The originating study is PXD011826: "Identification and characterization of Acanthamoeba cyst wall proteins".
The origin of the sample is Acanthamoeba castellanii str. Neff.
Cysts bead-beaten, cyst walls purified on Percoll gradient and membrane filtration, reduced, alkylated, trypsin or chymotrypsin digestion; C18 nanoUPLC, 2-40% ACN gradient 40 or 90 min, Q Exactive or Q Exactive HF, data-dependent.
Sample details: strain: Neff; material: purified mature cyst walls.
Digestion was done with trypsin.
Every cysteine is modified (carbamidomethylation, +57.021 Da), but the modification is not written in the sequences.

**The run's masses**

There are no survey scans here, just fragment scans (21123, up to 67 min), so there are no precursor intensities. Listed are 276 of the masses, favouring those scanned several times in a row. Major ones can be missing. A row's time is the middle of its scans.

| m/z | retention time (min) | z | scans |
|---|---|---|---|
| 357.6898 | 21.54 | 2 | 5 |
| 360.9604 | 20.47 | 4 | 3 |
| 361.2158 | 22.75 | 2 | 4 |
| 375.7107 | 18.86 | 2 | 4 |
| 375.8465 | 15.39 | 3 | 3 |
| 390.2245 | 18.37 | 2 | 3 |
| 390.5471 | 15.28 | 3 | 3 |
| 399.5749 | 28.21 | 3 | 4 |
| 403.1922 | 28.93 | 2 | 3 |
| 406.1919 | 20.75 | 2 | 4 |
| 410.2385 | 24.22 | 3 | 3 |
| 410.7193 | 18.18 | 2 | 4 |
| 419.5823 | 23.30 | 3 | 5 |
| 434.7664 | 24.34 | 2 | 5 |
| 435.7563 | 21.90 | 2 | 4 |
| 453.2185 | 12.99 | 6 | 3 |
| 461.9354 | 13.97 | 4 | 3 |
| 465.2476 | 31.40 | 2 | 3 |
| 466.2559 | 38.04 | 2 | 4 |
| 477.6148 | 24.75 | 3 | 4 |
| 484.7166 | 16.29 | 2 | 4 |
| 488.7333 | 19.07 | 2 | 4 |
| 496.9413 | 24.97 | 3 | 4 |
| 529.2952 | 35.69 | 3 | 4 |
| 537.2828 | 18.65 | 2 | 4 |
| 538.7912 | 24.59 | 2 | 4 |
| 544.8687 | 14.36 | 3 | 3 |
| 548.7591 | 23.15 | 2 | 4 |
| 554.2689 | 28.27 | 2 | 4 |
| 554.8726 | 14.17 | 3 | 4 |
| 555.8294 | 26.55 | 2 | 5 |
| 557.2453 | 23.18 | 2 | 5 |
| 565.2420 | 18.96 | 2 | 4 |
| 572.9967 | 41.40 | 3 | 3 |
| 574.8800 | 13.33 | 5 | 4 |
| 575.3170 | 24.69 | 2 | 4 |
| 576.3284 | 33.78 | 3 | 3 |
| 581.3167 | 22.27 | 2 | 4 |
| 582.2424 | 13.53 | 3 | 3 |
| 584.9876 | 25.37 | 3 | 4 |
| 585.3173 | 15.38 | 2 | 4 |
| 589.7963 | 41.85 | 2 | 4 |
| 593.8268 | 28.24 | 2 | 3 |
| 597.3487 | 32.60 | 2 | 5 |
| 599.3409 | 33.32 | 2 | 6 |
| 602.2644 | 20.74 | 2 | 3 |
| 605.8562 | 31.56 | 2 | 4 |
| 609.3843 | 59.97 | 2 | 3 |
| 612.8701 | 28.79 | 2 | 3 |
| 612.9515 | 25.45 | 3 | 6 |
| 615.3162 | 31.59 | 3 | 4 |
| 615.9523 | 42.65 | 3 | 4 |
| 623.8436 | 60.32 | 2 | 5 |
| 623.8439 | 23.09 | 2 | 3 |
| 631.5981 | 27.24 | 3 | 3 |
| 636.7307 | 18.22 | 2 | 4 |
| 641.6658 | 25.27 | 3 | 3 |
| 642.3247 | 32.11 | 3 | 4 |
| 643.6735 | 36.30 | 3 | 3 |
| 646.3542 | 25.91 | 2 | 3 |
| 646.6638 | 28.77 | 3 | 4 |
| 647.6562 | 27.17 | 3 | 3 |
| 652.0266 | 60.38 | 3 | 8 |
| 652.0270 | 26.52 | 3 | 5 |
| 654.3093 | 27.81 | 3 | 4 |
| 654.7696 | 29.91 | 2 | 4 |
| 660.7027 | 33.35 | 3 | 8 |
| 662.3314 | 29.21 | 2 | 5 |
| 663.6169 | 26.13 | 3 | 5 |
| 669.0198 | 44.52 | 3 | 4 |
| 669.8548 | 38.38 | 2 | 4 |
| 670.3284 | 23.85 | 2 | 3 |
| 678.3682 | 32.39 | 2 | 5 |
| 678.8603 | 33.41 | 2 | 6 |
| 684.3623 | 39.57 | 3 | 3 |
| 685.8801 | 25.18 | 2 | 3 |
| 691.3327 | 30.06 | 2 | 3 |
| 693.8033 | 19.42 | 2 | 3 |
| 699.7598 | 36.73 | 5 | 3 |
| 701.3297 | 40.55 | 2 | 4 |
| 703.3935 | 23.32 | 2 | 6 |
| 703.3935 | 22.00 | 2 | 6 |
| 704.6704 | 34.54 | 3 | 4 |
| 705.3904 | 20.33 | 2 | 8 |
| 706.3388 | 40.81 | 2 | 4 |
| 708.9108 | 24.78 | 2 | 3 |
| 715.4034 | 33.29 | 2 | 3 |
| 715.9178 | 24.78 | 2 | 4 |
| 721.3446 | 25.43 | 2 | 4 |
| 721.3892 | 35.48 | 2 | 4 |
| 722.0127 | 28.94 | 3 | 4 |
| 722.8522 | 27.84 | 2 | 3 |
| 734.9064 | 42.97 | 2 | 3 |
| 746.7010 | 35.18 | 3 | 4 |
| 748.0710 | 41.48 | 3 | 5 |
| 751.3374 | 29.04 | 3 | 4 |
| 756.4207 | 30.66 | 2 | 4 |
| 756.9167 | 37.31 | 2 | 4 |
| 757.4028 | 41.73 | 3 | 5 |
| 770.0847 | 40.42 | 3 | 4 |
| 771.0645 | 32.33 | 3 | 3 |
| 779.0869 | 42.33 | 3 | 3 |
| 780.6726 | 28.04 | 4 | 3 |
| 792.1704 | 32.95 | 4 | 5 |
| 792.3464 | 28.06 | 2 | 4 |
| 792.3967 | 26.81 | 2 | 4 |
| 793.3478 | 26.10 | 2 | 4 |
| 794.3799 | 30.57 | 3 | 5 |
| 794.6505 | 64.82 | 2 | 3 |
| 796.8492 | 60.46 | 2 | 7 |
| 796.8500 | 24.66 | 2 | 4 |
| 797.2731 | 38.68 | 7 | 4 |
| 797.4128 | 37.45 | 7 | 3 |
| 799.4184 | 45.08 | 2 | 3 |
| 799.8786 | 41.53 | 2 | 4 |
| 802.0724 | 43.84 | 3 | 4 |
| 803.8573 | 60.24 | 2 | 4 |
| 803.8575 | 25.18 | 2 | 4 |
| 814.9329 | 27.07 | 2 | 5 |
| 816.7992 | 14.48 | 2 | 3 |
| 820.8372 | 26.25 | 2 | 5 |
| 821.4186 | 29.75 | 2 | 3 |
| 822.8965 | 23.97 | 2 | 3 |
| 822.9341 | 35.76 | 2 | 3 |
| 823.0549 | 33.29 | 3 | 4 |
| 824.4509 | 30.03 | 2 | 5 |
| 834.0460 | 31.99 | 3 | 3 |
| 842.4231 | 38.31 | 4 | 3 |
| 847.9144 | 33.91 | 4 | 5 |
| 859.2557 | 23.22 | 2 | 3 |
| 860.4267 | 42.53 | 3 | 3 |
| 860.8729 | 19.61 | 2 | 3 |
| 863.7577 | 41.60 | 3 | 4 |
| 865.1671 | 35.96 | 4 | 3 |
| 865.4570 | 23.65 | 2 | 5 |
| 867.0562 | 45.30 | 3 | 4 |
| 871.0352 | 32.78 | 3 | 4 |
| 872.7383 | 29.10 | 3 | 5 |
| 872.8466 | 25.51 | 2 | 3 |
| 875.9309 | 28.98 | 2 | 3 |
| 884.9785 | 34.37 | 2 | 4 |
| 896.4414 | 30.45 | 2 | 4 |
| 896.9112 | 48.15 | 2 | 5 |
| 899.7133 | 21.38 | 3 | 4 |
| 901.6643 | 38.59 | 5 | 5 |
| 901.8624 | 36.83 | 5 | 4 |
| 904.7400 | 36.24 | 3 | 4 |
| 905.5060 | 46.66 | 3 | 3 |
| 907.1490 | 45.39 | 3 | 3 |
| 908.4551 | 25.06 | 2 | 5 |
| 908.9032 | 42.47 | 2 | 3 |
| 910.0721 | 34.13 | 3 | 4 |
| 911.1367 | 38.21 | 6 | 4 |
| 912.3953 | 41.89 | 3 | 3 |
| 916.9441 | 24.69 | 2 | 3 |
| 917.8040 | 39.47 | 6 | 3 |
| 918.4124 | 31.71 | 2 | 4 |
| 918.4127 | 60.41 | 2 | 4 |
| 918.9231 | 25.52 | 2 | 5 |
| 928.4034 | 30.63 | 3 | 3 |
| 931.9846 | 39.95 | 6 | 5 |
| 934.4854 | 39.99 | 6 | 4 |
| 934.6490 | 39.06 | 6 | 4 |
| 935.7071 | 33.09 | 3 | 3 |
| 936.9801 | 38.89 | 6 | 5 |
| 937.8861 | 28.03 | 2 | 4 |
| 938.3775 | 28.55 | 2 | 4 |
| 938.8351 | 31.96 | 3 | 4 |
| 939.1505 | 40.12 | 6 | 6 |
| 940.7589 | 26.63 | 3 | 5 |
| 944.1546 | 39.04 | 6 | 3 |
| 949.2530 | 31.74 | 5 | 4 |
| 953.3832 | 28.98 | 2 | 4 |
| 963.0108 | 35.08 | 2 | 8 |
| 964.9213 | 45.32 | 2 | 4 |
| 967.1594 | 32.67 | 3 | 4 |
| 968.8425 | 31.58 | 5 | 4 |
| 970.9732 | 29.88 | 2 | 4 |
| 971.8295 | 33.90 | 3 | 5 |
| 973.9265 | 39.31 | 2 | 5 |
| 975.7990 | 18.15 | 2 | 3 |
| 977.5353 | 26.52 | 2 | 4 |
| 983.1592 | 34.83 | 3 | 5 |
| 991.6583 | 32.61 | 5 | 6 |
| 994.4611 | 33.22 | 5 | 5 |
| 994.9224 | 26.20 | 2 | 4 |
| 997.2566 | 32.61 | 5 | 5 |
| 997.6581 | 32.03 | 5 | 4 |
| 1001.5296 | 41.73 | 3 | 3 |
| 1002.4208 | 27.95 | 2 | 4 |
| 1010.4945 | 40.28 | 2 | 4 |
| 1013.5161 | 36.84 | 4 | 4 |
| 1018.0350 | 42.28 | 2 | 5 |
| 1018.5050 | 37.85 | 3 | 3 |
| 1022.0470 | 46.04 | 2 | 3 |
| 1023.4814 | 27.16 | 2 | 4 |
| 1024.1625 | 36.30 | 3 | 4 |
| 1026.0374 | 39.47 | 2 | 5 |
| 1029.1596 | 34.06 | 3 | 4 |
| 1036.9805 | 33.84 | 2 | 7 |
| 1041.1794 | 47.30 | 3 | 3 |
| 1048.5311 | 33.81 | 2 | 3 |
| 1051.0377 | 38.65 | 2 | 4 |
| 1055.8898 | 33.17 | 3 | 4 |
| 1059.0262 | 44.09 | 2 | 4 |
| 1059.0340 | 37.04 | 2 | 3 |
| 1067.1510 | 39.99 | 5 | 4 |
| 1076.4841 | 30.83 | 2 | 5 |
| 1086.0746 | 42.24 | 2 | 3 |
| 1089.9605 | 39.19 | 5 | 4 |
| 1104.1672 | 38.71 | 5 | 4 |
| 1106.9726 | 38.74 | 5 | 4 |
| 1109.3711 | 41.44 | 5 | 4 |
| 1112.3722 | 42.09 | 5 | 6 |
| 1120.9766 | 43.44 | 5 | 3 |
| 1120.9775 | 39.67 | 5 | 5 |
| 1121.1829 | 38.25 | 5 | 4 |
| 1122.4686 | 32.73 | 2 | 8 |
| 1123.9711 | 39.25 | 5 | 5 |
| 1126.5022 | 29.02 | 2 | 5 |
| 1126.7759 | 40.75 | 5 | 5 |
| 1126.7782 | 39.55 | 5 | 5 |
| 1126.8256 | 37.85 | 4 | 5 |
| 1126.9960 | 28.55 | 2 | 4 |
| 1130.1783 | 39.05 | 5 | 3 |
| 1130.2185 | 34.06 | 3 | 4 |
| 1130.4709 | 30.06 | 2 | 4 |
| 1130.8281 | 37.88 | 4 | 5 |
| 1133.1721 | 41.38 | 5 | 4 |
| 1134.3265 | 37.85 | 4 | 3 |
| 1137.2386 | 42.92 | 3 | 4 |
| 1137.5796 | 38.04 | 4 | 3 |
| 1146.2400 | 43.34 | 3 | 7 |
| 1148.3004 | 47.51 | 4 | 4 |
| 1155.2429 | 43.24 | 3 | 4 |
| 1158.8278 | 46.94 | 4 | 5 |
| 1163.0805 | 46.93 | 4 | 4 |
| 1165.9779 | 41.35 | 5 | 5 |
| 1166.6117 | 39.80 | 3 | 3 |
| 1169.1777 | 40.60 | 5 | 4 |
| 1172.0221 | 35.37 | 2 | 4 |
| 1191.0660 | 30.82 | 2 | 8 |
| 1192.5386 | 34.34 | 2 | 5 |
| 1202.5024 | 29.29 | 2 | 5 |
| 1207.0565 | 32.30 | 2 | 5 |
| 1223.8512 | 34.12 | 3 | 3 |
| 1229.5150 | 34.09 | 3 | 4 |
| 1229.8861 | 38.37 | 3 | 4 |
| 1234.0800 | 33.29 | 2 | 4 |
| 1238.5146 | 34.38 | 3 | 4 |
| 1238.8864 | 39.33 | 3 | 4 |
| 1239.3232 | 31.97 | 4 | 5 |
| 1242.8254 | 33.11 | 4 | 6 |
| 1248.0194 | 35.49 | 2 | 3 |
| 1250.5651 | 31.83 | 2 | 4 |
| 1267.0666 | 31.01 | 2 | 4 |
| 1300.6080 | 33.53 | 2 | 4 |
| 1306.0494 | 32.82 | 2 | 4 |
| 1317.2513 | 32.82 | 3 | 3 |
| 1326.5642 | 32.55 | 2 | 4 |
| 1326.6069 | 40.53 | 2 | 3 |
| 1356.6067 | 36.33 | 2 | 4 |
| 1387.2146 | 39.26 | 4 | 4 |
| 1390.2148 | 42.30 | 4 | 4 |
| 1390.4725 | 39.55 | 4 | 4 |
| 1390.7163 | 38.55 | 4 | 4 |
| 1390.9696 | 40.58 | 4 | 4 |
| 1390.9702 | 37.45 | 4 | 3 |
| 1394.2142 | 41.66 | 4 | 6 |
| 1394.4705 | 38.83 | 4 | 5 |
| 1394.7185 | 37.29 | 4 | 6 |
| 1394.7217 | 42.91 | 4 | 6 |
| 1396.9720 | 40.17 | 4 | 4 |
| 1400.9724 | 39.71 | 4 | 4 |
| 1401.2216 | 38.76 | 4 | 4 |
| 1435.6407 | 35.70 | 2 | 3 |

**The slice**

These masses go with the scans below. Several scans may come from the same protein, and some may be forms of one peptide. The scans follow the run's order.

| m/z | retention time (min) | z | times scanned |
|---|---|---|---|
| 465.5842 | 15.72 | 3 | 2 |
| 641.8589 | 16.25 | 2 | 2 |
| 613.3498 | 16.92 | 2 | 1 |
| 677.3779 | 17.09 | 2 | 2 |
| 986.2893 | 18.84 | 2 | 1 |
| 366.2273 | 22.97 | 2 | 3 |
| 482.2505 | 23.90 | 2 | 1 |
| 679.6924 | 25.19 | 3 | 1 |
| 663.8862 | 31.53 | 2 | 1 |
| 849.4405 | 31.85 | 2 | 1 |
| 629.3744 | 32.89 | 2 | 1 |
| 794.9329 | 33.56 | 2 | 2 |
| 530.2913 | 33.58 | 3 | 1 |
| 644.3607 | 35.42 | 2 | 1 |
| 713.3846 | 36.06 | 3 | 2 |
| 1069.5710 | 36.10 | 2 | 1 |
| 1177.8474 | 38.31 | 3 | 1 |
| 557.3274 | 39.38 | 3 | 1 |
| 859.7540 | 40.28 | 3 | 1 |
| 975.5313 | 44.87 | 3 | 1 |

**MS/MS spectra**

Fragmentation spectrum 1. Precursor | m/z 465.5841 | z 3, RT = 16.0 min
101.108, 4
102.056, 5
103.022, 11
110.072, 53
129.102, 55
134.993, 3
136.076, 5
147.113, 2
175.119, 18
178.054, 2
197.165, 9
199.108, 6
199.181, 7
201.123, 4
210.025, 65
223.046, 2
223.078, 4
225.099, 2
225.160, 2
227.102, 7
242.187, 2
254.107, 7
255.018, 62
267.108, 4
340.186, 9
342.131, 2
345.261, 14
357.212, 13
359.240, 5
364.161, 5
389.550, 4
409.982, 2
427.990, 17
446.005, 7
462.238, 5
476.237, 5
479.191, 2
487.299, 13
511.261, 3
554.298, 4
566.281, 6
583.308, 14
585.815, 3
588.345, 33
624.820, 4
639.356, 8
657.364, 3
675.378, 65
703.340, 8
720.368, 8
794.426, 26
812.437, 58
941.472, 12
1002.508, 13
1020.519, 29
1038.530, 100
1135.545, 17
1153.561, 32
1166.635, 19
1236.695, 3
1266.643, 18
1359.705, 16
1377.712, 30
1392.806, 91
Fragment assignments: 175.119 -> y1 +R | 359.240 -> y3 +AL | 487.299 -> y4 +Q | 588.345 -> y5 +T | 675.378 -> y6 +S | 812.437 -> y7 +H | 941.472 -> y8 +E | 1038.530 -> y9 +P | 1153.561 -> y10 +D | 1266.643 -> y11 +L | 242.187 -> b2 +KL | 357.212 -> b3 +D | 583.308 -> b5 +PE | 720.368 -> b6 +H | 657.364 -> y6-H2O | 794.426 -> y7-H2O | 462.238 -> y8-H2O(2+) | 1020.519 -> y9-H2O | 511.261 -> y9-NH3(2+) | 1135.545 -> y10-H2O | 624.820 -> y11-H2O(2+) | 225.160 -> b2-NH3 | 340.186 -> b3-NH3 | 566.281 -> b5-NH3 | 703.340 -> b6-NH3 | 101.108 -> a1 | 199.108 -> internal PE-CO | 225.099 -> internal HS | 227.102 -> internal PE | 267.108 -> internal EH | 342.131 -> internal DPE | 364.161 -> internal PEH | 479.191 -> internal DPEH | 102.056 -> immonium E | 110.072 -> immonium H
Rank 1: KLDPEHSTQALR
Confidence: 99%
Source protein: Nuclease domain containing protein (ACA1_023820, L8GSF0)

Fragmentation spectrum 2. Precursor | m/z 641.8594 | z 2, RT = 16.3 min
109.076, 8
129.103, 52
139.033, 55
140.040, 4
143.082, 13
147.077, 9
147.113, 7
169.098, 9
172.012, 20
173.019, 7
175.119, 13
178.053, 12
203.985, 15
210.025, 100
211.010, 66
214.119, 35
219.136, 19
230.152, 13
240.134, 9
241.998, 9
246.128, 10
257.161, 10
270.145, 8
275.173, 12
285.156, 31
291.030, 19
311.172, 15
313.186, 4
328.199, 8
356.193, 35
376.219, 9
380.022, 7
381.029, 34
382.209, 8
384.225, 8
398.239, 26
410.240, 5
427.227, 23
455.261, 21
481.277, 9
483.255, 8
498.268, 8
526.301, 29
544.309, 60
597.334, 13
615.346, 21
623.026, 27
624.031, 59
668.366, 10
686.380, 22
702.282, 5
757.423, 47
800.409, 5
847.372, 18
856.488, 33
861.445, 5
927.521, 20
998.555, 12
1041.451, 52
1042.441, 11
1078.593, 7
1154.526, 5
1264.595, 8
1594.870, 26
Fragment assignments: 147.077 -> y1 +Q | 275.173 -> y2 +K | 376.219 -> y3 +T | 615.346 -> y6 +PAA | 686.380 -> y7 +A | 757.423 -> y8 +A | 927.521 -> y10 +VA | 998.555 -> y11 +A | 143.082 -> b2 +AA | 214.119 -> b3 +A | 285.156 -> b4 +A | 356.193 -> b5 +A | 455.261 -> b6 +V | 526.301 -> b7 +A | 597.334 -> b8 +A | 668.366 -> b9 +A | 257.161 -> y2-H2O | 328.199 -> a5 | 240.134 -> internal AAP | 311.172 -> internal AAAP | 313.186 -> internal AAAV
Rank 1: AAAAAVAAAPAATKQ
Confidence: 98%
Source protein: 60S ribosomal protein L29 (ACA1_143310, L8HHQ4)

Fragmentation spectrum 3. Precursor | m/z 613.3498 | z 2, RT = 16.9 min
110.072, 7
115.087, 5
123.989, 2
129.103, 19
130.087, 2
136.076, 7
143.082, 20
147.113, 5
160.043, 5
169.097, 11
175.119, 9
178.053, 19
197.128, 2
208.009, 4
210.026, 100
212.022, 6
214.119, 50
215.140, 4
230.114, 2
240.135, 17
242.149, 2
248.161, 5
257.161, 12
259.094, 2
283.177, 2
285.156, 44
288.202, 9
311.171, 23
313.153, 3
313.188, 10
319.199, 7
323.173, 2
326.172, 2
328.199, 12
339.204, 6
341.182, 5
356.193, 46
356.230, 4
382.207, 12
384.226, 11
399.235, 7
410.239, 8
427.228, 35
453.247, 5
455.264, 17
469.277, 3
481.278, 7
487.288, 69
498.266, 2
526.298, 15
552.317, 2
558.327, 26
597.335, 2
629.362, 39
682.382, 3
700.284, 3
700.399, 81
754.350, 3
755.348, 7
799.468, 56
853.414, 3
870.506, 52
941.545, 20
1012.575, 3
Fragment assignments: 147.113 -> y1 +K | 248.161 -> y2 +T | 319.199 -> y3 +A | 487.288 -> y5 +PA | 558.327 -> y6 +A | 629.362 -> y7 +A | 700.399 -> y8 +A | 799.468 -> y9 +V | 870.506 -> y10 +A | 941.545 -> y11 +A | 1012.575 -> y12 +A | 143.082 -> b2 +AA | 214.119 -> b3 +A | 285.156 -> b4 +A | 356.193 -> b5 +A | 427.228 -> b6 +A | 526.298 -> b7 +V | 597.335 -> b8 +A | 129.103 -> y1-H2O | 130.087 -> y1-NH3 | 469.277 -> y5-H2O | 115.087 -> a2 | 257.161 -> a4 | 328.199 -> a5 | 399.235 -> a6 | 169.097 -> internal AP | 240.135 -> internal AAP | 242.149 -> internal AAV | 311.171 -> internal AAAP | 313.188 -> internal AAAV | 341.182 -> internal PAAT
Rank 1: AAAAAAVAAAPAATK
Confidence: 99%
Source protein: 60S ribosomal protein L29 (ACA1_143310, L8HHQ4)

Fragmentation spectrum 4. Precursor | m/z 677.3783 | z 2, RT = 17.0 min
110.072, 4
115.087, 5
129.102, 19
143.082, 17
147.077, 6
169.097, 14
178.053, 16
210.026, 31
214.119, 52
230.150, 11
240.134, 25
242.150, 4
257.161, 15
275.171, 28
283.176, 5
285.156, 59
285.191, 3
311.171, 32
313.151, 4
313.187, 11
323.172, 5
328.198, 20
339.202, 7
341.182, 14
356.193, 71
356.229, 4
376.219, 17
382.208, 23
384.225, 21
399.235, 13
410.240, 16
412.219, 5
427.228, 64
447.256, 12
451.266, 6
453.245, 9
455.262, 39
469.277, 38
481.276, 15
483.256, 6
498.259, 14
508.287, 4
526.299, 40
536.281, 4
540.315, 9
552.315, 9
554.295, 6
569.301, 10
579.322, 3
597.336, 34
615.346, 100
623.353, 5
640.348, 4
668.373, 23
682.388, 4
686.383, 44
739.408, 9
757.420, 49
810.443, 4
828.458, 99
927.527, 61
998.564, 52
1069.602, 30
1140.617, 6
Compared with scan 2, the neutral mass is about 71.04 Da heavier. Recurring here: that scan's y1, y2, y3, y6, y7, y8, y10 and y11. Shifted by that mass: scan 2's b6 to 526.299 (b7 here), b7 to 597.336 (b8 here), b8 to 668.373 (b9 here), b9 to 739.408 (b10 here).
Fragment assignments: 147.077 -> y1 +Q | 275.171 -> y2 +K | 376.219 -> y3 +T | 447.256 -> y4 +A | 615.346 -> y6 +PA | 686.383 -> y7 +A | 757.420 -> y8 +A | 828.458 -> y9 +A | 927.527 -> y10 +V | 998.564 -> y11 +A | 1069.602 -> y12 +A | 143.082 -> b2 +AA | 214.119 -> b3 +A | 285.156 -> b4 +A | 356.193 -> b5 +A | 427.228 -> b6 +A | 526.299 -> b7 +V | 597.336 -> b8 +A | 668.373 -> b9 +A | 739.408 -> b10 +A | 257.161 -> y2-H2O | 810.443 -> y9-H2O | 455.262 -> y10-H2O(2+) | 508.287 -> b7-H2O | 579.322 -> b8-H2O | 115.087 -> a2 | 328.198 -> a5 | 399.235 -> a6 | 169.097 -> internal AP | 230.150 -> internal TK | 240.134 -> internal AAP | 242.150 -> internal AAV | 311.171 -> internal AAAP | 313.187 -> internal AAAV | 341.182 -> internal PAAT | 469.277 -> internal PAATK
Rank 1: AAAAAAVAAAPAATKQ
Confidence: 99%
Source protein: 60S ribosomal protein L29 (ACA1_143310, L8HHQ4)

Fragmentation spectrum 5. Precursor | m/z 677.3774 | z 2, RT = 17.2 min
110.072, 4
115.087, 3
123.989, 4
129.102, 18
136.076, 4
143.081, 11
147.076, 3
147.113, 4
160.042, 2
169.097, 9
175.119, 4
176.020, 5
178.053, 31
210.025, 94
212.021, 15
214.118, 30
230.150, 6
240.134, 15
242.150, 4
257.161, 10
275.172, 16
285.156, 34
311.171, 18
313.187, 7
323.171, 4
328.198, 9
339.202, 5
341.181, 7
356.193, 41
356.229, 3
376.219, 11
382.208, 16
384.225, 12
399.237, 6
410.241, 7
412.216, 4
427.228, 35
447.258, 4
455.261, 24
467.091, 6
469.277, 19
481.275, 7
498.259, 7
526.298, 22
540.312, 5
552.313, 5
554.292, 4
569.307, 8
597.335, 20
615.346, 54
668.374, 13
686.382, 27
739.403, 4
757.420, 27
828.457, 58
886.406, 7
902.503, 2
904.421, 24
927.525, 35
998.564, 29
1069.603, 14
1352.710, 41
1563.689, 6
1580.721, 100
The same precursor as scan 4 and at about the same time. The peaks in common include scan 4's y4, y6, y7, y8, y9, y10, y11 and y12.
Fragment assignments: 147.076 -> y1 +Q | 275.172 -> y2 +K | 376.219 -> y3 +T | 447.258 -> y4 +A | 615.346 -> y6 +PA | 686.382 -> y7 +A | 757.420 -> y8 +A | 828.457 -> y9 +A | 927.525 -> y10 +V | 998.564 -> y11 +A | 1069.603 -> y12 +A | 143.081 -> b2 +AA | 214.118 -> b3 +A | 285.156 -> b4 +A | 356.193 -> b5 +A | 427.228 -> b6 +A | 526.298 -> b7 +V | 597.335 -> b8 +A | 668.374 -> b9 +A | 739.403 -> b10 +A | 257.161 -> y2-H2O | 455.261 -> y10-H2O(2+) | 115.087 -> a2 | 328.198 -> a5 | 399.237 -> a6 | 169.097 -> internal AP | 230.150 -> internal TK | 240.134 -> internal AAP | 242.150 -> internal AAV | 311.171 -> internal AAAP | 313.187 -> internal AAAV | 341.181 -> internal PAAT | 469.277 -> internal PAATK
Rank 1: AAAAAAVAAAPAATKQ
Confidence: 99%
Source protein: 60S ribosomal protein L29 (ACA1_143310, L8HHQ4)

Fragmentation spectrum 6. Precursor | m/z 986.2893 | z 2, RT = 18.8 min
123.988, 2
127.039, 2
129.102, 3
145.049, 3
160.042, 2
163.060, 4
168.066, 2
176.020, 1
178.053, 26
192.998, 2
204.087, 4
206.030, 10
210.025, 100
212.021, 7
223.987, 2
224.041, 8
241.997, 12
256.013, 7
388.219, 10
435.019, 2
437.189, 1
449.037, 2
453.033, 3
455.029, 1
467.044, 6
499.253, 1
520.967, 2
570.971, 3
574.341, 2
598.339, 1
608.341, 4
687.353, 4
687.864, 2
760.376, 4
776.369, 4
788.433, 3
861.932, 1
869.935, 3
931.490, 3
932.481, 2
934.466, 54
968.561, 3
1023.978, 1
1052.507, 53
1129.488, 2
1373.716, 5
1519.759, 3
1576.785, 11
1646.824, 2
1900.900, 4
Fragment assignments: none
Rank 1: not identified

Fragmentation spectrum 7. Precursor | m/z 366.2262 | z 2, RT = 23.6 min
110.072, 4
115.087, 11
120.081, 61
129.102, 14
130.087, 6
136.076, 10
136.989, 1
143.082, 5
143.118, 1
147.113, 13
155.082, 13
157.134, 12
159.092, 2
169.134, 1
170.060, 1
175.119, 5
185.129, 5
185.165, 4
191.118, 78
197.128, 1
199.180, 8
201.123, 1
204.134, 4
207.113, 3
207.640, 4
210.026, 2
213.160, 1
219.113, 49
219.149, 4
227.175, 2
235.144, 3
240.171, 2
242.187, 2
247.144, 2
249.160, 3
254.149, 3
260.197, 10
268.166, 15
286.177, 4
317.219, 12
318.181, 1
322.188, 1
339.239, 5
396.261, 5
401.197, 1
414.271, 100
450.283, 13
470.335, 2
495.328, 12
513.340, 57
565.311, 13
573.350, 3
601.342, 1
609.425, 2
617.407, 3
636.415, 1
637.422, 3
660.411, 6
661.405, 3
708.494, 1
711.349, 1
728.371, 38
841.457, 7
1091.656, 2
Fragment assignments: 147.113 -> y1 +K | 260.197 -> y2 +L | 317.219 -> y3 +G | 414.271 -> y4 +P | 207.640 -> y4(2+) | 513.340 -> y5 +V | 660.411 -> y6 +F | 219.113 -> b2 +AF | 318.181 -> b3 +V | 129.102 -> y1-H2O | 130.087 -> y1-NH3 | 242.187 -> y2-H2O | 396.261 -> y4-H2O | 191.118 -> a2 | 155.082 -> internal PG | 169.134 -> internal VP-CO | 197.128 -> internal VP | 219.149 -> internal FV-CO | 247.144 -> internal FV | 254.149 -> internal VPG | 268.166 -> internal PGL | 120.081 -> immonium F
Rank 1: AFVPGLK
Confidence: 99%
Source protein: Translin (ACA1_107590, L8GNL1)

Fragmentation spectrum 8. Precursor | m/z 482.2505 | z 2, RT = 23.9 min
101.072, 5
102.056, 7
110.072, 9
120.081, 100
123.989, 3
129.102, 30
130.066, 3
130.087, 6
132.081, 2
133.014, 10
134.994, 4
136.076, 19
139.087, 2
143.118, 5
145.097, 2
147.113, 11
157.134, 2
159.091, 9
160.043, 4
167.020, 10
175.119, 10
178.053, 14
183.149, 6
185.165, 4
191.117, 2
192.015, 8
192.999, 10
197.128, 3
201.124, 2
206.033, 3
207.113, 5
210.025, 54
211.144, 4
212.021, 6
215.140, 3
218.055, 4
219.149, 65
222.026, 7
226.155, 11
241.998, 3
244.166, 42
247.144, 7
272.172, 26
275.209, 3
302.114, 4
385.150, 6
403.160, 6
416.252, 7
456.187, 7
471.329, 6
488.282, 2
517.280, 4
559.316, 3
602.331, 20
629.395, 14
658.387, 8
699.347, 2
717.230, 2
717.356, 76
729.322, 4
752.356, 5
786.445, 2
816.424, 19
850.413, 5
Fragment assignments: 147.113 -> y1 +K | 244.166 -> y2 +P | 416.252 -> y4 +TA | 602.331 -> y5 +W | 717.356 -> y6 +D | 816.424 -> y7 +V | 247.144 -> b2 +FV | 129.102 -> y1-H2O | 130.087 -> y1-NH3 | 226.155 -> y2-H2O | 699.347 -> y6-H2O | 219.149 -> a2 | 302.114 -> internal DW | 385.150 -> internal DWT-H2O | 403.160 -> internal DWT | 120.081 -> immonium F | 159.091 -> immonium W
Rank 1: FVDWTAPK
Confidence: 99%
Source protein: Nuclease domain containing protein (ACA1_023820, L8GSF0)

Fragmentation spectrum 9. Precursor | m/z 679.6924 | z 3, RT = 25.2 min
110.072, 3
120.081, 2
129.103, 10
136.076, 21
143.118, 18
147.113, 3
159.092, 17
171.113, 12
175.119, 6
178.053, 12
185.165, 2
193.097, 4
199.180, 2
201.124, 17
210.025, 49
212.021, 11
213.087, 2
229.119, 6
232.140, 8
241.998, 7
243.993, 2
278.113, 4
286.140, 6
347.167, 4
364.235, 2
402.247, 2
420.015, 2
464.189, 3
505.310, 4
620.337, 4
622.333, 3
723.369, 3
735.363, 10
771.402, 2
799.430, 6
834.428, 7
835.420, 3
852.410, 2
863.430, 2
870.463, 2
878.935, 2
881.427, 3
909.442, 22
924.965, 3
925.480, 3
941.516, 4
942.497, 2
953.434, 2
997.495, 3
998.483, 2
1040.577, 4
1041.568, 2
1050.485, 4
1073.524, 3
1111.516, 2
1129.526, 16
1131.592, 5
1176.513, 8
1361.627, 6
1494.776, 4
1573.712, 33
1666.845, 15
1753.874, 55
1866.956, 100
Fragment assignments: 175.119 -> y1 +R | 505.310 -> y4 +TTK | 620.337 -> y5 +D | 735.363 -> y6 +D | 834.428 -> y7 +V | 997.495 -> y8 +Y | 1666.845 -> y14 | 1753.874 -> y15 +S | 1866.956 -> y16 +L | 171.113 -> b2 +AV | 1040.577 -> b10 | 143.118 -> a2 | 201.124 -> internal LS | 229.119 -> internal EV | 136.076 -> immonium Y
Rank 1: AVLSGDRIEVYVDDTTKR
Confidence: 99%
Source protein: Nuclease domain containing protein (ACA1_023820, L8GSF0)

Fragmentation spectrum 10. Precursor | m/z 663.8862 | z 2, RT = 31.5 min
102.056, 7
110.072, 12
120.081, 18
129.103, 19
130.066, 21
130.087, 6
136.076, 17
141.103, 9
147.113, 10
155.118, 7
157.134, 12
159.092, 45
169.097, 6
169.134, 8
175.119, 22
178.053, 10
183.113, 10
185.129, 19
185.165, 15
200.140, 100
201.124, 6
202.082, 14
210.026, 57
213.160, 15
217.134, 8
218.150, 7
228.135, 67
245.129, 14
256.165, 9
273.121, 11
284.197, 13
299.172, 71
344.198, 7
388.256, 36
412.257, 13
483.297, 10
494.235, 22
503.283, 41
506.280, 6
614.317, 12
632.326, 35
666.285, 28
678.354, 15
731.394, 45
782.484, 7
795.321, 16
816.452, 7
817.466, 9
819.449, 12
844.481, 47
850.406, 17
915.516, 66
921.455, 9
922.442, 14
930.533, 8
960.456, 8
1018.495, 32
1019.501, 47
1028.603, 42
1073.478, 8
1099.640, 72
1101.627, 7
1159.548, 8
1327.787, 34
Fragment assignments: 147.113 -> y1 +K | 218.150 -> y2 +A | 388.256 -> y4 +GL | 503.283 -> y5 +N(+0.98) | 632.326 -> y6 +E | 731.394 -> y7 +V | 844.481 -> y8 +L | 915.516 -> y9 +A | 1028.603 -> y10 +L | 1099.640 -> y11 +A | 228.135 -> b2 +NI | 299.172 -> b3 +A | 412.257 -> b4 +L | 483.297 -> b5 +A | 129.103 -> y1-H2O | 130.087 -> y1-NH3 | 201.124 -> y2-NH3 | 614.317 -> y6-H2O | 200.140 -> a2 | 157.134 -> internal IA-CO | 185.129 -> internal IA | 185.165 -> internal LV-CO | 213.160 -> internal LV | 256.165 -> internal ALA | 284.197 -> internal ALV | 102.056 -> immonium E
Rank 1: NIALALVEN(+0.98)GLAK
Confidence: 99%
Source protein: Nuclease domain containing protein (ACA1_023820, L8GSF0)

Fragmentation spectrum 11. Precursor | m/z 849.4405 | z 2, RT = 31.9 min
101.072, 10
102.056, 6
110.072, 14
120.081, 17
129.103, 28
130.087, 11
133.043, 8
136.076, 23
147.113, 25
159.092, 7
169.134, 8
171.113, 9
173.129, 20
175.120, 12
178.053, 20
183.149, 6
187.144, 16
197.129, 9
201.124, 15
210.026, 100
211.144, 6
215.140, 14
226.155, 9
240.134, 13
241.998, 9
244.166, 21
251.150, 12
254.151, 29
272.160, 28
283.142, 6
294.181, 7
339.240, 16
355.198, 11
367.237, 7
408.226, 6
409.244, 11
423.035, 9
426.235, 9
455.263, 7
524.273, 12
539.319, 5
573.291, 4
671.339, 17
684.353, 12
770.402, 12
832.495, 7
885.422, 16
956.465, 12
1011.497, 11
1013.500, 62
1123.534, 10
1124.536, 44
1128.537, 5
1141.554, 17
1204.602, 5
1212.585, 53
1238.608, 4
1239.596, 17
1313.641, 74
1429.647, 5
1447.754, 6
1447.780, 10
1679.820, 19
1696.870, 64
Fragment assignments: 147.113 -> y1 +K | 409.244 -> y3 +YV | 524.273 -> y4 +D | 671.339 -> y5 +F | 770.402 -> y6 +V | 885.422 -> y7 +D | 956.465 -> y8 +A | 1013.500 -> y9 +G | 1141.554 -> y10 +Q | 1212.585 -> y11 +A | 1313.641 -> y12 +T | 171.113 -> b2 +LG | 272.160 -> b3 +T | 129.103 -> y1-H2O | 130.087 -> y1-NH3 | 1123.534 -> y10-H2O | 1124.536 -> y10-NH3 | 254.151 -> b3-H2O | 367.237 -> b4-H2O | 539.319 -> b6-H2O | 244.166 -> a3 | 187.144 -> internal TI-CO | 197.129 -> internal TI-H2O | 215.140 -> internal TI | 101.072 -> immonium Q | 120.081 -> immonium F | 136.076 -> immonium Y
Rank 1: LGTITAQGADVFDYVK
Confidence: 99%
Source protein: ubiquitinyl hydrolase 1 (ACA1_190280, L8GGJ9)

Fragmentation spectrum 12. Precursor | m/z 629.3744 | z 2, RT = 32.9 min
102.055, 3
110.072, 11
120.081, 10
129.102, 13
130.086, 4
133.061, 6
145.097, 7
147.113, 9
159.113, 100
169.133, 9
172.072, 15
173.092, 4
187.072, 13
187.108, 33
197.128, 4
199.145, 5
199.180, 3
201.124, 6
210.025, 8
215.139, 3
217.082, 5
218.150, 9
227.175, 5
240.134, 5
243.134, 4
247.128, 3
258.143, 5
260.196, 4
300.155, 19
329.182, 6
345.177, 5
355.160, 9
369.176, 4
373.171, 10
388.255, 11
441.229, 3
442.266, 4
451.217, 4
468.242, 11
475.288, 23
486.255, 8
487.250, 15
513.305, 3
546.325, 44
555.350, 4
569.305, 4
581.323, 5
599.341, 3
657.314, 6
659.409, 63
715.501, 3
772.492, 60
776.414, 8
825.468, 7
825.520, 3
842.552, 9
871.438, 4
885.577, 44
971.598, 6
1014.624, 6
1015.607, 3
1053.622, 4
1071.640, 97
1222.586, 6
Fragment assignments: 147.113 -> y1 +K | 218.150 -> y2 +A | 388.255 -> y4 +GL | 475.288 -> y5 +S | 546.325 -> y6 +A | 659.409 -> y7 +L | 772.492 -> y8 +L | 885.577 -> y9 +L | 1014.624 -> y10 +E | 1071.640 -> y11 +G | 187.108 -> b2 +SV | 373.171 -> b4 +GE | 486.255 -> b5 +L | 599.341 -> b6 +L | 129.102 -> y1-H2O | 130.086 -> y1-NH3 | 201.124 -> y2-NH3 | 1053.622 -> y11-H2O | 355.160 -> b4-H2O | 468.242 -> b5-H2O | 581.323 -> b6-H2O | 159.113 -> a2 | 345.177 -> a4 | 187.072 -> internal GE | 199.180 -> internal LL-CO | 215.139 -> internal EL-CO | 227.175 -> internal LL | 240.134 -> internal SGL-H2O | 243.134 -> internal EL | 258.143 -> internal SGL | 300.155 -> internal GEL | 329.182 -> internal LASG | 102.055 -> immonium E
Rank 1: SVGELLLASGLAK
Confidence: 99%
Source protein: Nuclease domain containing protein (ACA1_023820, L8GSF0)

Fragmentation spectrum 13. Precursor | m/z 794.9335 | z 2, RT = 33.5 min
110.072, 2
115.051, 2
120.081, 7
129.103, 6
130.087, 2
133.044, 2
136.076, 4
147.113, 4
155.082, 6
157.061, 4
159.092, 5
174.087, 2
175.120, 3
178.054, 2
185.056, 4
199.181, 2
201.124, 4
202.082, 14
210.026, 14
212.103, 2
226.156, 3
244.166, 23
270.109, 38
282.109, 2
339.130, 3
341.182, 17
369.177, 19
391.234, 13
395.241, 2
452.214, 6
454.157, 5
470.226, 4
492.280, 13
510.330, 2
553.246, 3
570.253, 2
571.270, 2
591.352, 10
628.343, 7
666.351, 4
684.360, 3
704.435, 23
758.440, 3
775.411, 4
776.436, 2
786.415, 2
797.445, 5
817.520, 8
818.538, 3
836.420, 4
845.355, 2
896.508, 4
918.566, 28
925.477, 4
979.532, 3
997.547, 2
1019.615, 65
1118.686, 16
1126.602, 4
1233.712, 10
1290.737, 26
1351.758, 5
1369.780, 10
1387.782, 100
Fragment assignments: 147.113 -> y1 +K | 244.166 -> y2 +P | 391.234 -> y3 +F | 492.280 -> y4 +T | 591.352 -> y5 +V | 704.435 -> y6 +L | 817.520 -> y7 +I | 918.566 -> y8 +T | 1019.615 -> y9 +T | 1118.686 -> y10 +V | 1233.712 -> y11 +D | 1290.737 -> y12 +G | 1387.782 -> y13 +P | 202.082 -> b2 +SN | 570.253 -> b6 | 129.103 -> y1-H2O | 130.087 -> y1-NH3 | 226.156 -> y2-H2O | 1369.780 -> y13-H2O | 185.056 -> b2-NH3 | 282.109 -> b3-NH3 | 339.130 -> b4-NH3 | 454.157 -> b5-NH3 | 174.087 -> a2 | 786.415 -> precursor-NH3(2+) | 155.082 -> internal PG | 201.124 -> internal VT | 212.103 -> internal NP | 270.109 -> internal PGD | 369.177 -> internal PGDV | 470.226 -> internal PGDVT | 571.270 -> internal PGDVTT | 120.081 -> immonium F
Rank 1: SNPGDVTTILVTFPK
Confidence: 75%

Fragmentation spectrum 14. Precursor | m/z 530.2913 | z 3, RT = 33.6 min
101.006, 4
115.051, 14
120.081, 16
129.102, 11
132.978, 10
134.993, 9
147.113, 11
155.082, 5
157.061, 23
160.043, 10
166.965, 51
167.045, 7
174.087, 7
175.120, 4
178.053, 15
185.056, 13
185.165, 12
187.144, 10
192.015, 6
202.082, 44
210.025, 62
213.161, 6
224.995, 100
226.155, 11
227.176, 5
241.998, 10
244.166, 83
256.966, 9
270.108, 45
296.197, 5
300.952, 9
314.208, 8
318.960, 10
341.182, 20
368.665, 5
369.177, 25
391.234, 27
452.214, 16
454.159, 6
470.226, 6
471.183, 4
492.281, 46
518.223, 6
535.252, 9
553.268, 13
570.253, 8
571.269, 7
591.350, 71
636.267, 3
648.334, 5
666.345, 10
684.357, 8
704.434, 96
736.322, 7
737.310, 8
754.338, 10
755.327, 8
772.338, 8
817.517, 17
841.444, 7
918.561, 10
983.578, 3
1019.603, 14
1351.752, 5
Fragment assignments: 147.113 -> y1 +K | 244.166 -> y2 +P | 391.234 -> y3 +F | 492.281 -> y4 +T | 591.350 -> y5 +V | 704.434 -> y6 +L | 817.517 -> y7 +I | 918.561 -> y8 +T | 202.082 -> b2 +SN | 471.183 -> b5 +PGD | 570.253 -> b6 +V | 129.102 -> y1-H2O | 226.155 -> y2-H2O | 185.056 -> b2-NH3 | 454.159 -> b5-NH3 | 754.338 -> b8-H2O | 755.327 -> b8-NH3 | 174.087 -> a2 | 155.082 -> internal PG | 185.165 -> internal LV-CO | 213.161 -> internal LV | 227.176 -> internal IL | 270.108 -> internal PGD | 296.197 -> internal LVT-H2O | 314.208 -> internal LVT | 369.177 -> internal PGDV | 470.226 -> internal PGDVT | 571.269 -> internal PGDVTT | 120.081 -> immonium F
Rank 1: SNPGDVTTILVTFPK
Confidence: 75%

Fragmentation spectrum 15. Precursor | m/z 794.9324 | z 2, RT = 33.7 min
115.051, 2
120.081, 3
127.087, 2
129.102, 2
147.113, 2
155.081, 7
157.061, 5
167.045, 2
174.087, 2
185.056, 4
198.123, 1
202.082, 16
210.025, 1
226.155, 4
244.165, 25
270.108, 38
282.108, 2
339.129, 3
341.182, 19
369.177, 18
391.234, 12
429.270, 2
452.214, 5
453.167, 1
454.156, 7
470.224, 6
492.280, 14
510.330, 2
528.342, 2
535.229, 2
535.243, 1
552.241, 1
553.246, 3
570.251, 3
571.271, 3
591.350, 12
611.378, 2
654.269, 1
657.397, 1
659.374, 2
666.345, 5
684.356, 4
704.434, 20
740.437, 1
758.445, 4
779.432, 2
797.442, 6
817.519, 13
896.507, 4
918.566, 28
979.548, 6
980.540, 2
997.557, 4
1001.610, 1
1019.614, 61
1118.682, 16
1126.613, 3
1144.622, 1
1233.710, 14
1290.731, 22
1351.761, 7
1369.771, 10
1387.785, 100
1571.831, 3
Fragment assignments: 147.113 -> y1 +K | 244.165 -> y2 +P | 391.234 -> y3 +F | 492.280 -> y4 +T | 591.350 -> y5 +V | 704.434 -> y6 +L | 817.519 -> y7 +I | 918.566 -> y8 +T | 1019.614 -> y9 +T | 1118.682 -> y10 +V | 1233.710 -> y11 +D | 1290.731 -> y12 +G | 1387.785 -> y13 +P | 202.082 -> b2 +SN | 570.251 -> b6 | 129.102 -> y1-H2O | 226.155 -> y2-H2O | 1001.610 -> y9-H2O | 1369.771 -> y13-H2O | 185.056 -> b2-NH3 | 282.108 -> b3-NH3 | 339.129 -> b4-NH3 | 454.156 -> b5-NH3 | 552.241 -> b6-H2O | 654.269 -> b7-NH3 | 174.087 -> a2 | 127.087 -> internal PG-CO | 155.081 -> internal PG | 270.108 -> internal PGD | 369.177 -> internal PGDV | 429.270 -> internal TTIL | 470.224 -> internal PGDVT | 571.271 -> internal PGDVTT | 120.081 -> immonium F
Rank 1: SNPGDVTTILVTFPK
Confidence: 75%

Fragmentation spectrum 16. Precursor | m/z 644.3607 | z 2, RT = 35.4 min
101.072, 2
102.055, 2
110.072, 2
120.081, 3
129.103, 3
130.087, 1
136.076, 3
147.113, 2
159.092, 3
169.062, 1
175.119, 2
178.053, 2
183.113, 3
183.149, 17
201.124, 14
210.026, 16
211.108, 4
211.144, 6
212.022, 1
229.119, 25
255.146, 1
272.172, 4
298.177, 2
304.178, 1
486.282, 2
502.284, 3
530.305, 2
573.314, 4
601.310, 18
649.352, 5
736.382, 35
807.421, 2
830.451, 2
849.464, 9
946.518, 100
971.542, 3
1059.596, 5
Fragment assignments: 175.119 -> y1 +R | 272.172 -> y2 +P | 502.284 -> y4 +MV | 649.352 -> y5 +F | 736.382 -> y6 +S | 849.464 -> y7 +I | 946.518 -> y8 +P | 1059.596 -> y9 +I | 530.305 -> y9(2+) | 229.119 -> b2 +EV | 255.146 -> y2-NH3 | 211.108 -> b2-H2O | 102.055 -> a1 | 201.124 -> a2 | 183.149 -> internal IP-CO | 211.144 -> internal IP | 298.177 -> internal PIS | 120.081 -> immonium F
Rank 1: EVIPISFMVPR
Confidence: 99%
Source protein: Coronin (ACA1_238390, L8GJQ2)

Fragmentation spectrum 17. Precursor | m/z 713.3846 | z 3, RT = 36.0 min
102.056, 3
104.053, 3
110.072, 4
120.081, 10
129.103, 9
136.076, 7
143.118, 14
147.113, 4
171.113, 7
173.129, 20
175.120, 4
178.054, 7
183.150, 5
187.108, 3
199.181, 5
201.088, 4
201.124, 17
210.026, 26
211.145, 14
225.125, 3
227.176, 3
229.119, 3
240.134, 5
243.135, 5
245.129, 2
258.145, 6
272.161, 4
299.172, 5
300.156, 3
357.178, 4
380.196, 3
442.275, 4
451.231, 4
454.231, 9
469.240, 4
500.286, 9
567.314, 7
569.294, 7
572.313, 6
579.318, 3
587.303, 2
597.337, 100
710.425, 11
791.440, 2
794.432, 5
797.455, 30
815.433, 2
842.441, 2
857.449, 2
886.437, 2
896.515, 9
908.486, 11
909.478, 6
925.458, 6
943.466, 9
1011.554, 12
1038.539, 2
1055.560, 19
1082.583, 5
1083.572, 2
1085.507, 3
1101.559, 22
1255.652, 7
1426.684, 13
Fragment assignments: 147.113 -> y1 +K | 500.286 -> y5 | 597.337 -> y6 +P | 299.172 -> y6(2+) | 710.425 -> y7 +L | 797.455 -> y8 +S | 896.515 -> y9 +V | 1011.554 -> y10 +D | 1082.583 -> y11 +A | 201.124 -> b2 +SL | 272.161 -> b3 +A | 587.303 -> b6 +ESV | 886.437 -> b9 +VEA | 943.466 -> b10 +G | 129.103 -> y1-H2O | 569.294 -> b6-H2O | 925.458 -> b10-H2O | 1038.539 -> b11-H2O | 173.129 -> a2 | 143.118 -> internal GL-CO | 171.113 -> internal GL | 183.150 -> internal LP-CO | 187.108 -> internal SV | 201.088 -> internal AE | 211.145 -> internal LP | 229.119 -> internal VE | 300.156 -> internal VEA | 357.178 -> internal VEAG | 380.196 -> internal PPNA | 451.231 -> internal PPNAA | 102.056 -> immonium E
Rank 1: SLAESVVEAGLADVSLPPNAAK
Confidence: 99%
Source protein: Nuclease domain containing protein (ACA1_023820, L8GSF0)

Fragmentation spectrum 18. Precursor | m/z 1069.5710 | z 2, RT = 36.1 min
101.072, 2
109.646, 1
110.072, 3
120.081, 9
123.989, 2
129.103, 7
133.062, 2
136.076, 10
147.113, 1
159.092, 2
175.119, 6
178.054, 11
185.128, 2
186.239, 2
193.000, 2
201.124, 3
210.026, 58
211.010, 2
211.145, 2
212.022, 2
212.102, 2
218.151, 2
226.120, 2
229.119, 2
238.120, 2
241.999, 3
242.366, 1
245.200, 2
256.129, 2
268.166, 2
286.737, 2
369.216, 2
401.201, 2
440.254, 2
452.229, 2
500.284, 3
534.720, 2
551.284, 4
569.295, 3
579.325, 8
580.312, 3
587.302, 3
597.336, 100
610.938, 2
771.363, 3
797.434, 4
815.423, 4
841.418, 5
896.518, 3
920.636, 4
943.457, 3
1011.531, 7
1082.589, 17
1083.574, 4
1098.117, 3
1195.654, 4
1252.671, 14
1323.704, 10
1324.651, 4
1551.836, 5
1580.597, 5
The same neutral mass as scan 17, at another charge and at about the same time. Shared peaks include that scan's b6, b10, y1, y5, y6, y9, y10 and y11.
Fragment assignments: 147.113 -> y1 +K | 218.151 -> y2 +A | 500.284 -> y5 +PNA | 597.336 -> y6 +P | 896.518 -> y9 +VSL | 1011.531 -> y10 +D | 1082.589 -> y11 +A | 1195.654 -> y12 +L | 1252.671 -> y13 +G | 1323.704 -> y14 +A | 1551.836 -> y16 +VE | 201.124 -> b2 +SL | 401.201 -> b4 +AE | 587.302 -> b6 +SV | 815.423 -> b8 +VE | 943.457 -> b10 +AG | 129.103 -> y1-H2O | 580.312 -> y6-NH3 | 569.295 -> b6-H2O | 185.128 -> internal LA | 211.145 -> internal LP | 212.102 -> internal PN | 229.119 -> internal VE
Rank 1: SLAESVVEAGLADVSLPPNAAK
Confidence: 99%
Source protein: Nuclease domain containing protein (ACA1_023820, L8GSF0)

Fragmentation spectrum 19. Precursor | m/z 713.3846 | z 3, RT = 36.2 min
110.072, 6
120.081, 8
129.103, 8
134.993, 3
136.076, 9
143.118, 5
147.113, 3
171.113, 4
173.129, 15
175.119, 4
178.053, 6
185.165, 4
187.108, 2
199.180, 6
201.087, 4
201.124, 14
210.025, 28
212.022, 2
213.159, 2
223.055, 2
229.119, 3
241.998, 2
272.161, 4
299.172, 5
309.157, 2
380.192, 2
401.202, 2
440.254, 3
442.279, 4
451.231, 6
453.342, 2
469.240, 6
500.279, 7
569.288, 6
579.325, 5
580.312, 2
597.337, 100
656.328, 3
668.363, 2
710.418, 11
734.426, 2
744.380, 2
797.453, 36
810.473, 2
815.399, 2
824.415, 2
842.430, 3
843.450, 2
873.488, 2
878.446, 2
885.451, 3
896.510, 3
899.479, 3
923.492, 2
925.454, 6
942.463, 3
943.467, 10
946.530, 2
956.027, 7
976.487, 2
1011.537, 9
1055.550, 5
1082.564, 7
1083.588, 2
Same precursor as scan 17 and at about the same time. Recurring here: scan 17's y5, y6, y6(2+), y7, y8, y9, y10 and y11.
Fragment assignments: 147.113 -> y1 +K | 500.279 -> y5 | 597.337 -> y6 +P | 299.172 -> y6(2+) | 710.418 -> y7 +L | 797.453 -> y8 +S | 896.510 -> y9 +V | 1011.537 -> y10 +D | 1082.564 -> y11 +A | 201.124 -> b2 +SL | 272.161 -> b3 +A | 401.202 -> b4 +E | 815.399 -> b8 | 943.467 -> b10 +AG | 129.103 -> y1-H2O | 580.312 -> y6-NH3 | 440.254 -> y9-NH3(2+) | 569.288 -> b6-H2O | 668.363 -> b7-H2O | 925.454 -> b10-H2O | 173.129 -> a2 | 143.118 -> internal GL-CO | 171.113 -> internal GL | 187.108 -> internal SV | 201.087 -> internal AE | 229.119 -> internal VE | 309.157 -> internal PPN | 380.192 -> internal PPNA | 451.231 -> internal PPNAA
Rank 1: SLAESVVEAGLADVSLPPNAAK
Confidence: 99%
Source protein: Nuclease domain containing protein (ACA1_023820, L8GSF0)

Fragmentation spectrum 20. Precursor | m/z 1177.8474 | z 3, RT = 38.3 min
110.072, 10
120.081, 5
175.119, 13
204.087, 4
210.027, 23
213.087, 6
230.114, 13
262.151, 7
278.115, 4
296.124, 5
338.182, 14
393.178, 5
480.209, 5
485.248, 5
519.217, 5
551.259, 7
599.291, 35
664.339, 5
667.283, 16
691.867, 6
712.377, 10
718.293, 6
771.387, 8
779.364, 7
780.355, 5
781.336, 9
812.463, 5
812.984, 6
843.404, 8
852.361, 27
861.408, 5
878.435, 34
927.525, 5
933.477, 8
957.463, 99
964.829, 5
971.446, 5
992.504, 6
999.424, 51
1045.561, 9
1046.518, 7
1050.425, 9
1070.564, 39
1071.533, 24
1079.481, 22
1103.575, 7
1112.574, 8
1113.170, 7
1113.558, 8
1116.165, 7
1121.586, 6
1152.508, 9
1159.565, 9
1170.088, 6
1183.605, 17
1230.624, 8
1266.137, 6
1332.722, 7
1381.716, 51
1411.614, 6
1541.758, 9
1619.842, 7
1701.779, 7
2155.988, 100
Fragment assignments: none
Rank 1: unidentified

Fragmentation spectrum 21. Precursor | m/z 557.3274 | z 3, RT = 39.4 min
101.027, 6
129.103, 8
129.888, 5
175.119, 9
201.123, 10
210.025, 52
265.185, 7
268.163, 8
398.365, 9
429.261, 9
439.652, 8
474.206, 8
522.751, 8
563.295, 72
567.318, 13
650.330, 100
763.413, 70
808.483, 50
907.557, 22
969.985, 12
Fragment assignments: 175.119 -> y1 +R | 563.295 -> y5 | 650.330 -> y6 +S | 763.413 -> y7 +L | 808.483 -> b8 | 907.557 -> b9 +V | 201.123 -> internal LS | 268.163 -> internal PAV
Rank 1: KLPAVVEAVLSGSMLR
Confidence: 90%
Source protein: Nuclease domain containing protein (ACA1_023820, L8GSF0)

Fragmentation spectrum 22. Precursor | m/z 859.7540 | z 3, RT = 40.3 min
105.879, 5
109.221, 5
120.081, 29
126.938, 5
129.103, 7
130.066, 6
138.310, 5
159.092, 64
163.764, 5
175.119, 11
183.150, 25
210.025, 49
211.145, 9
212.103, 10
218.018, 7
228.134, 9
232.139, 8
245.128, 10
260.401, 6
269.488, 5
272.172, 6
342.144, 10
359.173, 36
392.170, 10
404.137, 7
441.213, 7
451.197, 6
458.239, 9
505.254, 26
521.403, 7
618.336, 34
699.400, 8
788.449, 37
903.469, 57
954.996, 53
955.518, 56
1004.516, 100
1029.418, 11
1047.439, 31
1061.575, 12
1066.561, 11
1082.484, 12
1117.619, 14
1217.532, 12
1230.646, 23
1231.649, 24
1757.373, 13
Fragment assignments: 175.119 -> y1 +R | 232.139 -> y2 +G | 392.170 -> y3 +C | 505.254 -> y4 +L | 618.336 -> y5 +I | 788.449 -> y7 +GL | 903.469 -> y8 +D | 1004.516 -> y9 +T | 1117.619 -> y10 +L | 1231.649 -> y11 +N | 1047.439 -> b9 | 1029.418 -> b9-H2O | 228.134 -> internal NL | 159.092 -> immonium W
Rank 1: EGCDKTENLWLNLTDGLILCGR
Confidence: 99%
Source protein: ubiquitinyl hydrolase 1 (ACA1_190280, L8GGJ9)

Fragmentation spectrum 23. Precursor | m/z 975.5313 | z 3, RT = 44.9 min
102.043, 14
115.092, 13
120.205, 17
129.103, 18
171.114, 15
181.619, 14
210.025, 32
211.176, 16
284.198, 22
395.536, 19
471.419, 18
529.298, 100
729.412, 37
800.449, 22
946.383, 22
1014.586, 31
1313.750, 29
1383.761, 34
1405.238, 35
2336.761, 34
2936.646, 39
Fragment assignments: 729.412 -> y7 | 800.449 -> y8 +A | 1014.586 -> y10 +TL | 529.298 -> b5 | 129.103 -> y1-H2O | 284.198 -> internal LVA
Rank 1: LKEGTTEEQIAELVAGLQTLASLPGVEK
Confidence: 60%
Source protein: Stress responsive A/B barrel domain protein (ACA1_064630, L8GZZ5), if the peptide is right

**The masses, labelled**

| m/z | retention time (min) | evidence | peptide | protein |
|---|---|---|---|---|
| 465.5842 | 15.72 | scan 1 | KLDPEHSTQALR | Nuclease domain containing protein (L8GSF0) |
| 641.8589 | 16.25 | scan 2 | AAAAAVAAAPAATKQ | 60S ribosomal protein L29 (L8HHQ4) |
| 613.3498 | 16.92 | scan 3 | AAAAAAVAAAPAATK | 60S ribosomal protein L29 (L8HHQ4) |
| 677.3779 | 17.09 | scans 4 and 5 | AAAAAAVAAAPAATKQ | 60S ribosomal protein L29 (L8HHQ4) |
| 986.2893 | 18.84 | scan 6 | unassigned | - |
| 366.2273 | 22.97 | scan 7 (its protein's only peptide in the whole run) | AFVPGLK | Translin (L8GNL1) (rests on one peptide) |
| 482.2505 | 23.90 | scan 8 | FVDWTAPK | Nuclease domain containing protein (L8GSF0) |
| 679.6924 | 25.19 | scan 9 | AVLSGDRIEVYVDDTTKR | Nuclease domain containing protein (L8GSF0) |
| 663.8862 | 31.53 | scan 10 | NIALALVEN(+0.98)GLAK | Nuclease domain containing protein (L8GSF0) |
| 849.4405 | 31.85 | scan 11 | LGTITAQGADVFDYVK | ubiquitinyl hydrolase 1 (L8GGJ9) |
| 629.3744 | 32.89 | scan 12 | SVGELLLASGLAK | Nuclease domain containing protein (L8GSF0) |
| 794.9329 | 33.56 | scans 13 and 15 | SNPGDVTTILVTFPK (uncertain) | - |
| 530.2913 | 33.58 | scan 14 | SNPGDVTTILVTFPK (uncertain) | - |
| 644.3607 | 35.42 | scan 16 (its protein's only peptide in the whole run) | EVIPISFMVPR | Coronin (L8GJQ2) (rests on one peptide) |
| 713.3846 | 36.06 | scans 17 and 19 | SLAESVVEAGLADVSLPPNAAK | Nuclease domain containing protein (L8GSF0) |
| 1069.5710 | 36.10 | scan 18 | SLAESVVEAGLADVSLPPNAAK | Nuclease domain containing protein (L8GSF0) |
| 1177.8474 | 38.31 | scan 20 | unassigned | - |
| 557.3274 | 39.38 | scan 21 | KLPAVVEAVLSGSMLR | Nuclease domain containing protein (L8GSF0) |
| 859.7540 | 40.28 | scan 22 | EGCDKTENLWLNLTDGLILCGR | ubiquitinyl hydrolase 1 (L8GGJ9) |
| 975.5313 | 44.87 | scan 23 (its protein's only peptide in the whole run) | LKEGTTEEQIAELVAGLQTLASLPGVEK (uncertain) | Stress responsive A/B barrel domain protein (L8GZZ5), if the peptide is right (rests on one peptide) |

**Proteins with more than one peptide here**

- Scans 1, 8, 9, 10, 12, 17, 18, 19 and 21: 7 peptides of Nuclease domain containing protein (ACA1_023820, L8GSF0). These scans cover residues 104-121, 199-220, 294-309, 394-414, 576-588 and 920-931 of its 1049 residues.
- Scans 2, 3, 4 and 5: 3 peptides of 60S ribosomal protein L29 (ACA1_143310, L8HHQ4). These scans cover residues 63-78 of its 78 residues.
- Scans 11 and 22: 2 peptides of ubiquitinyl hydrolase 1 (ACA1_190280, L8GGJ9). These scans cover residues 193-214 and 241-256 of its 345 residues.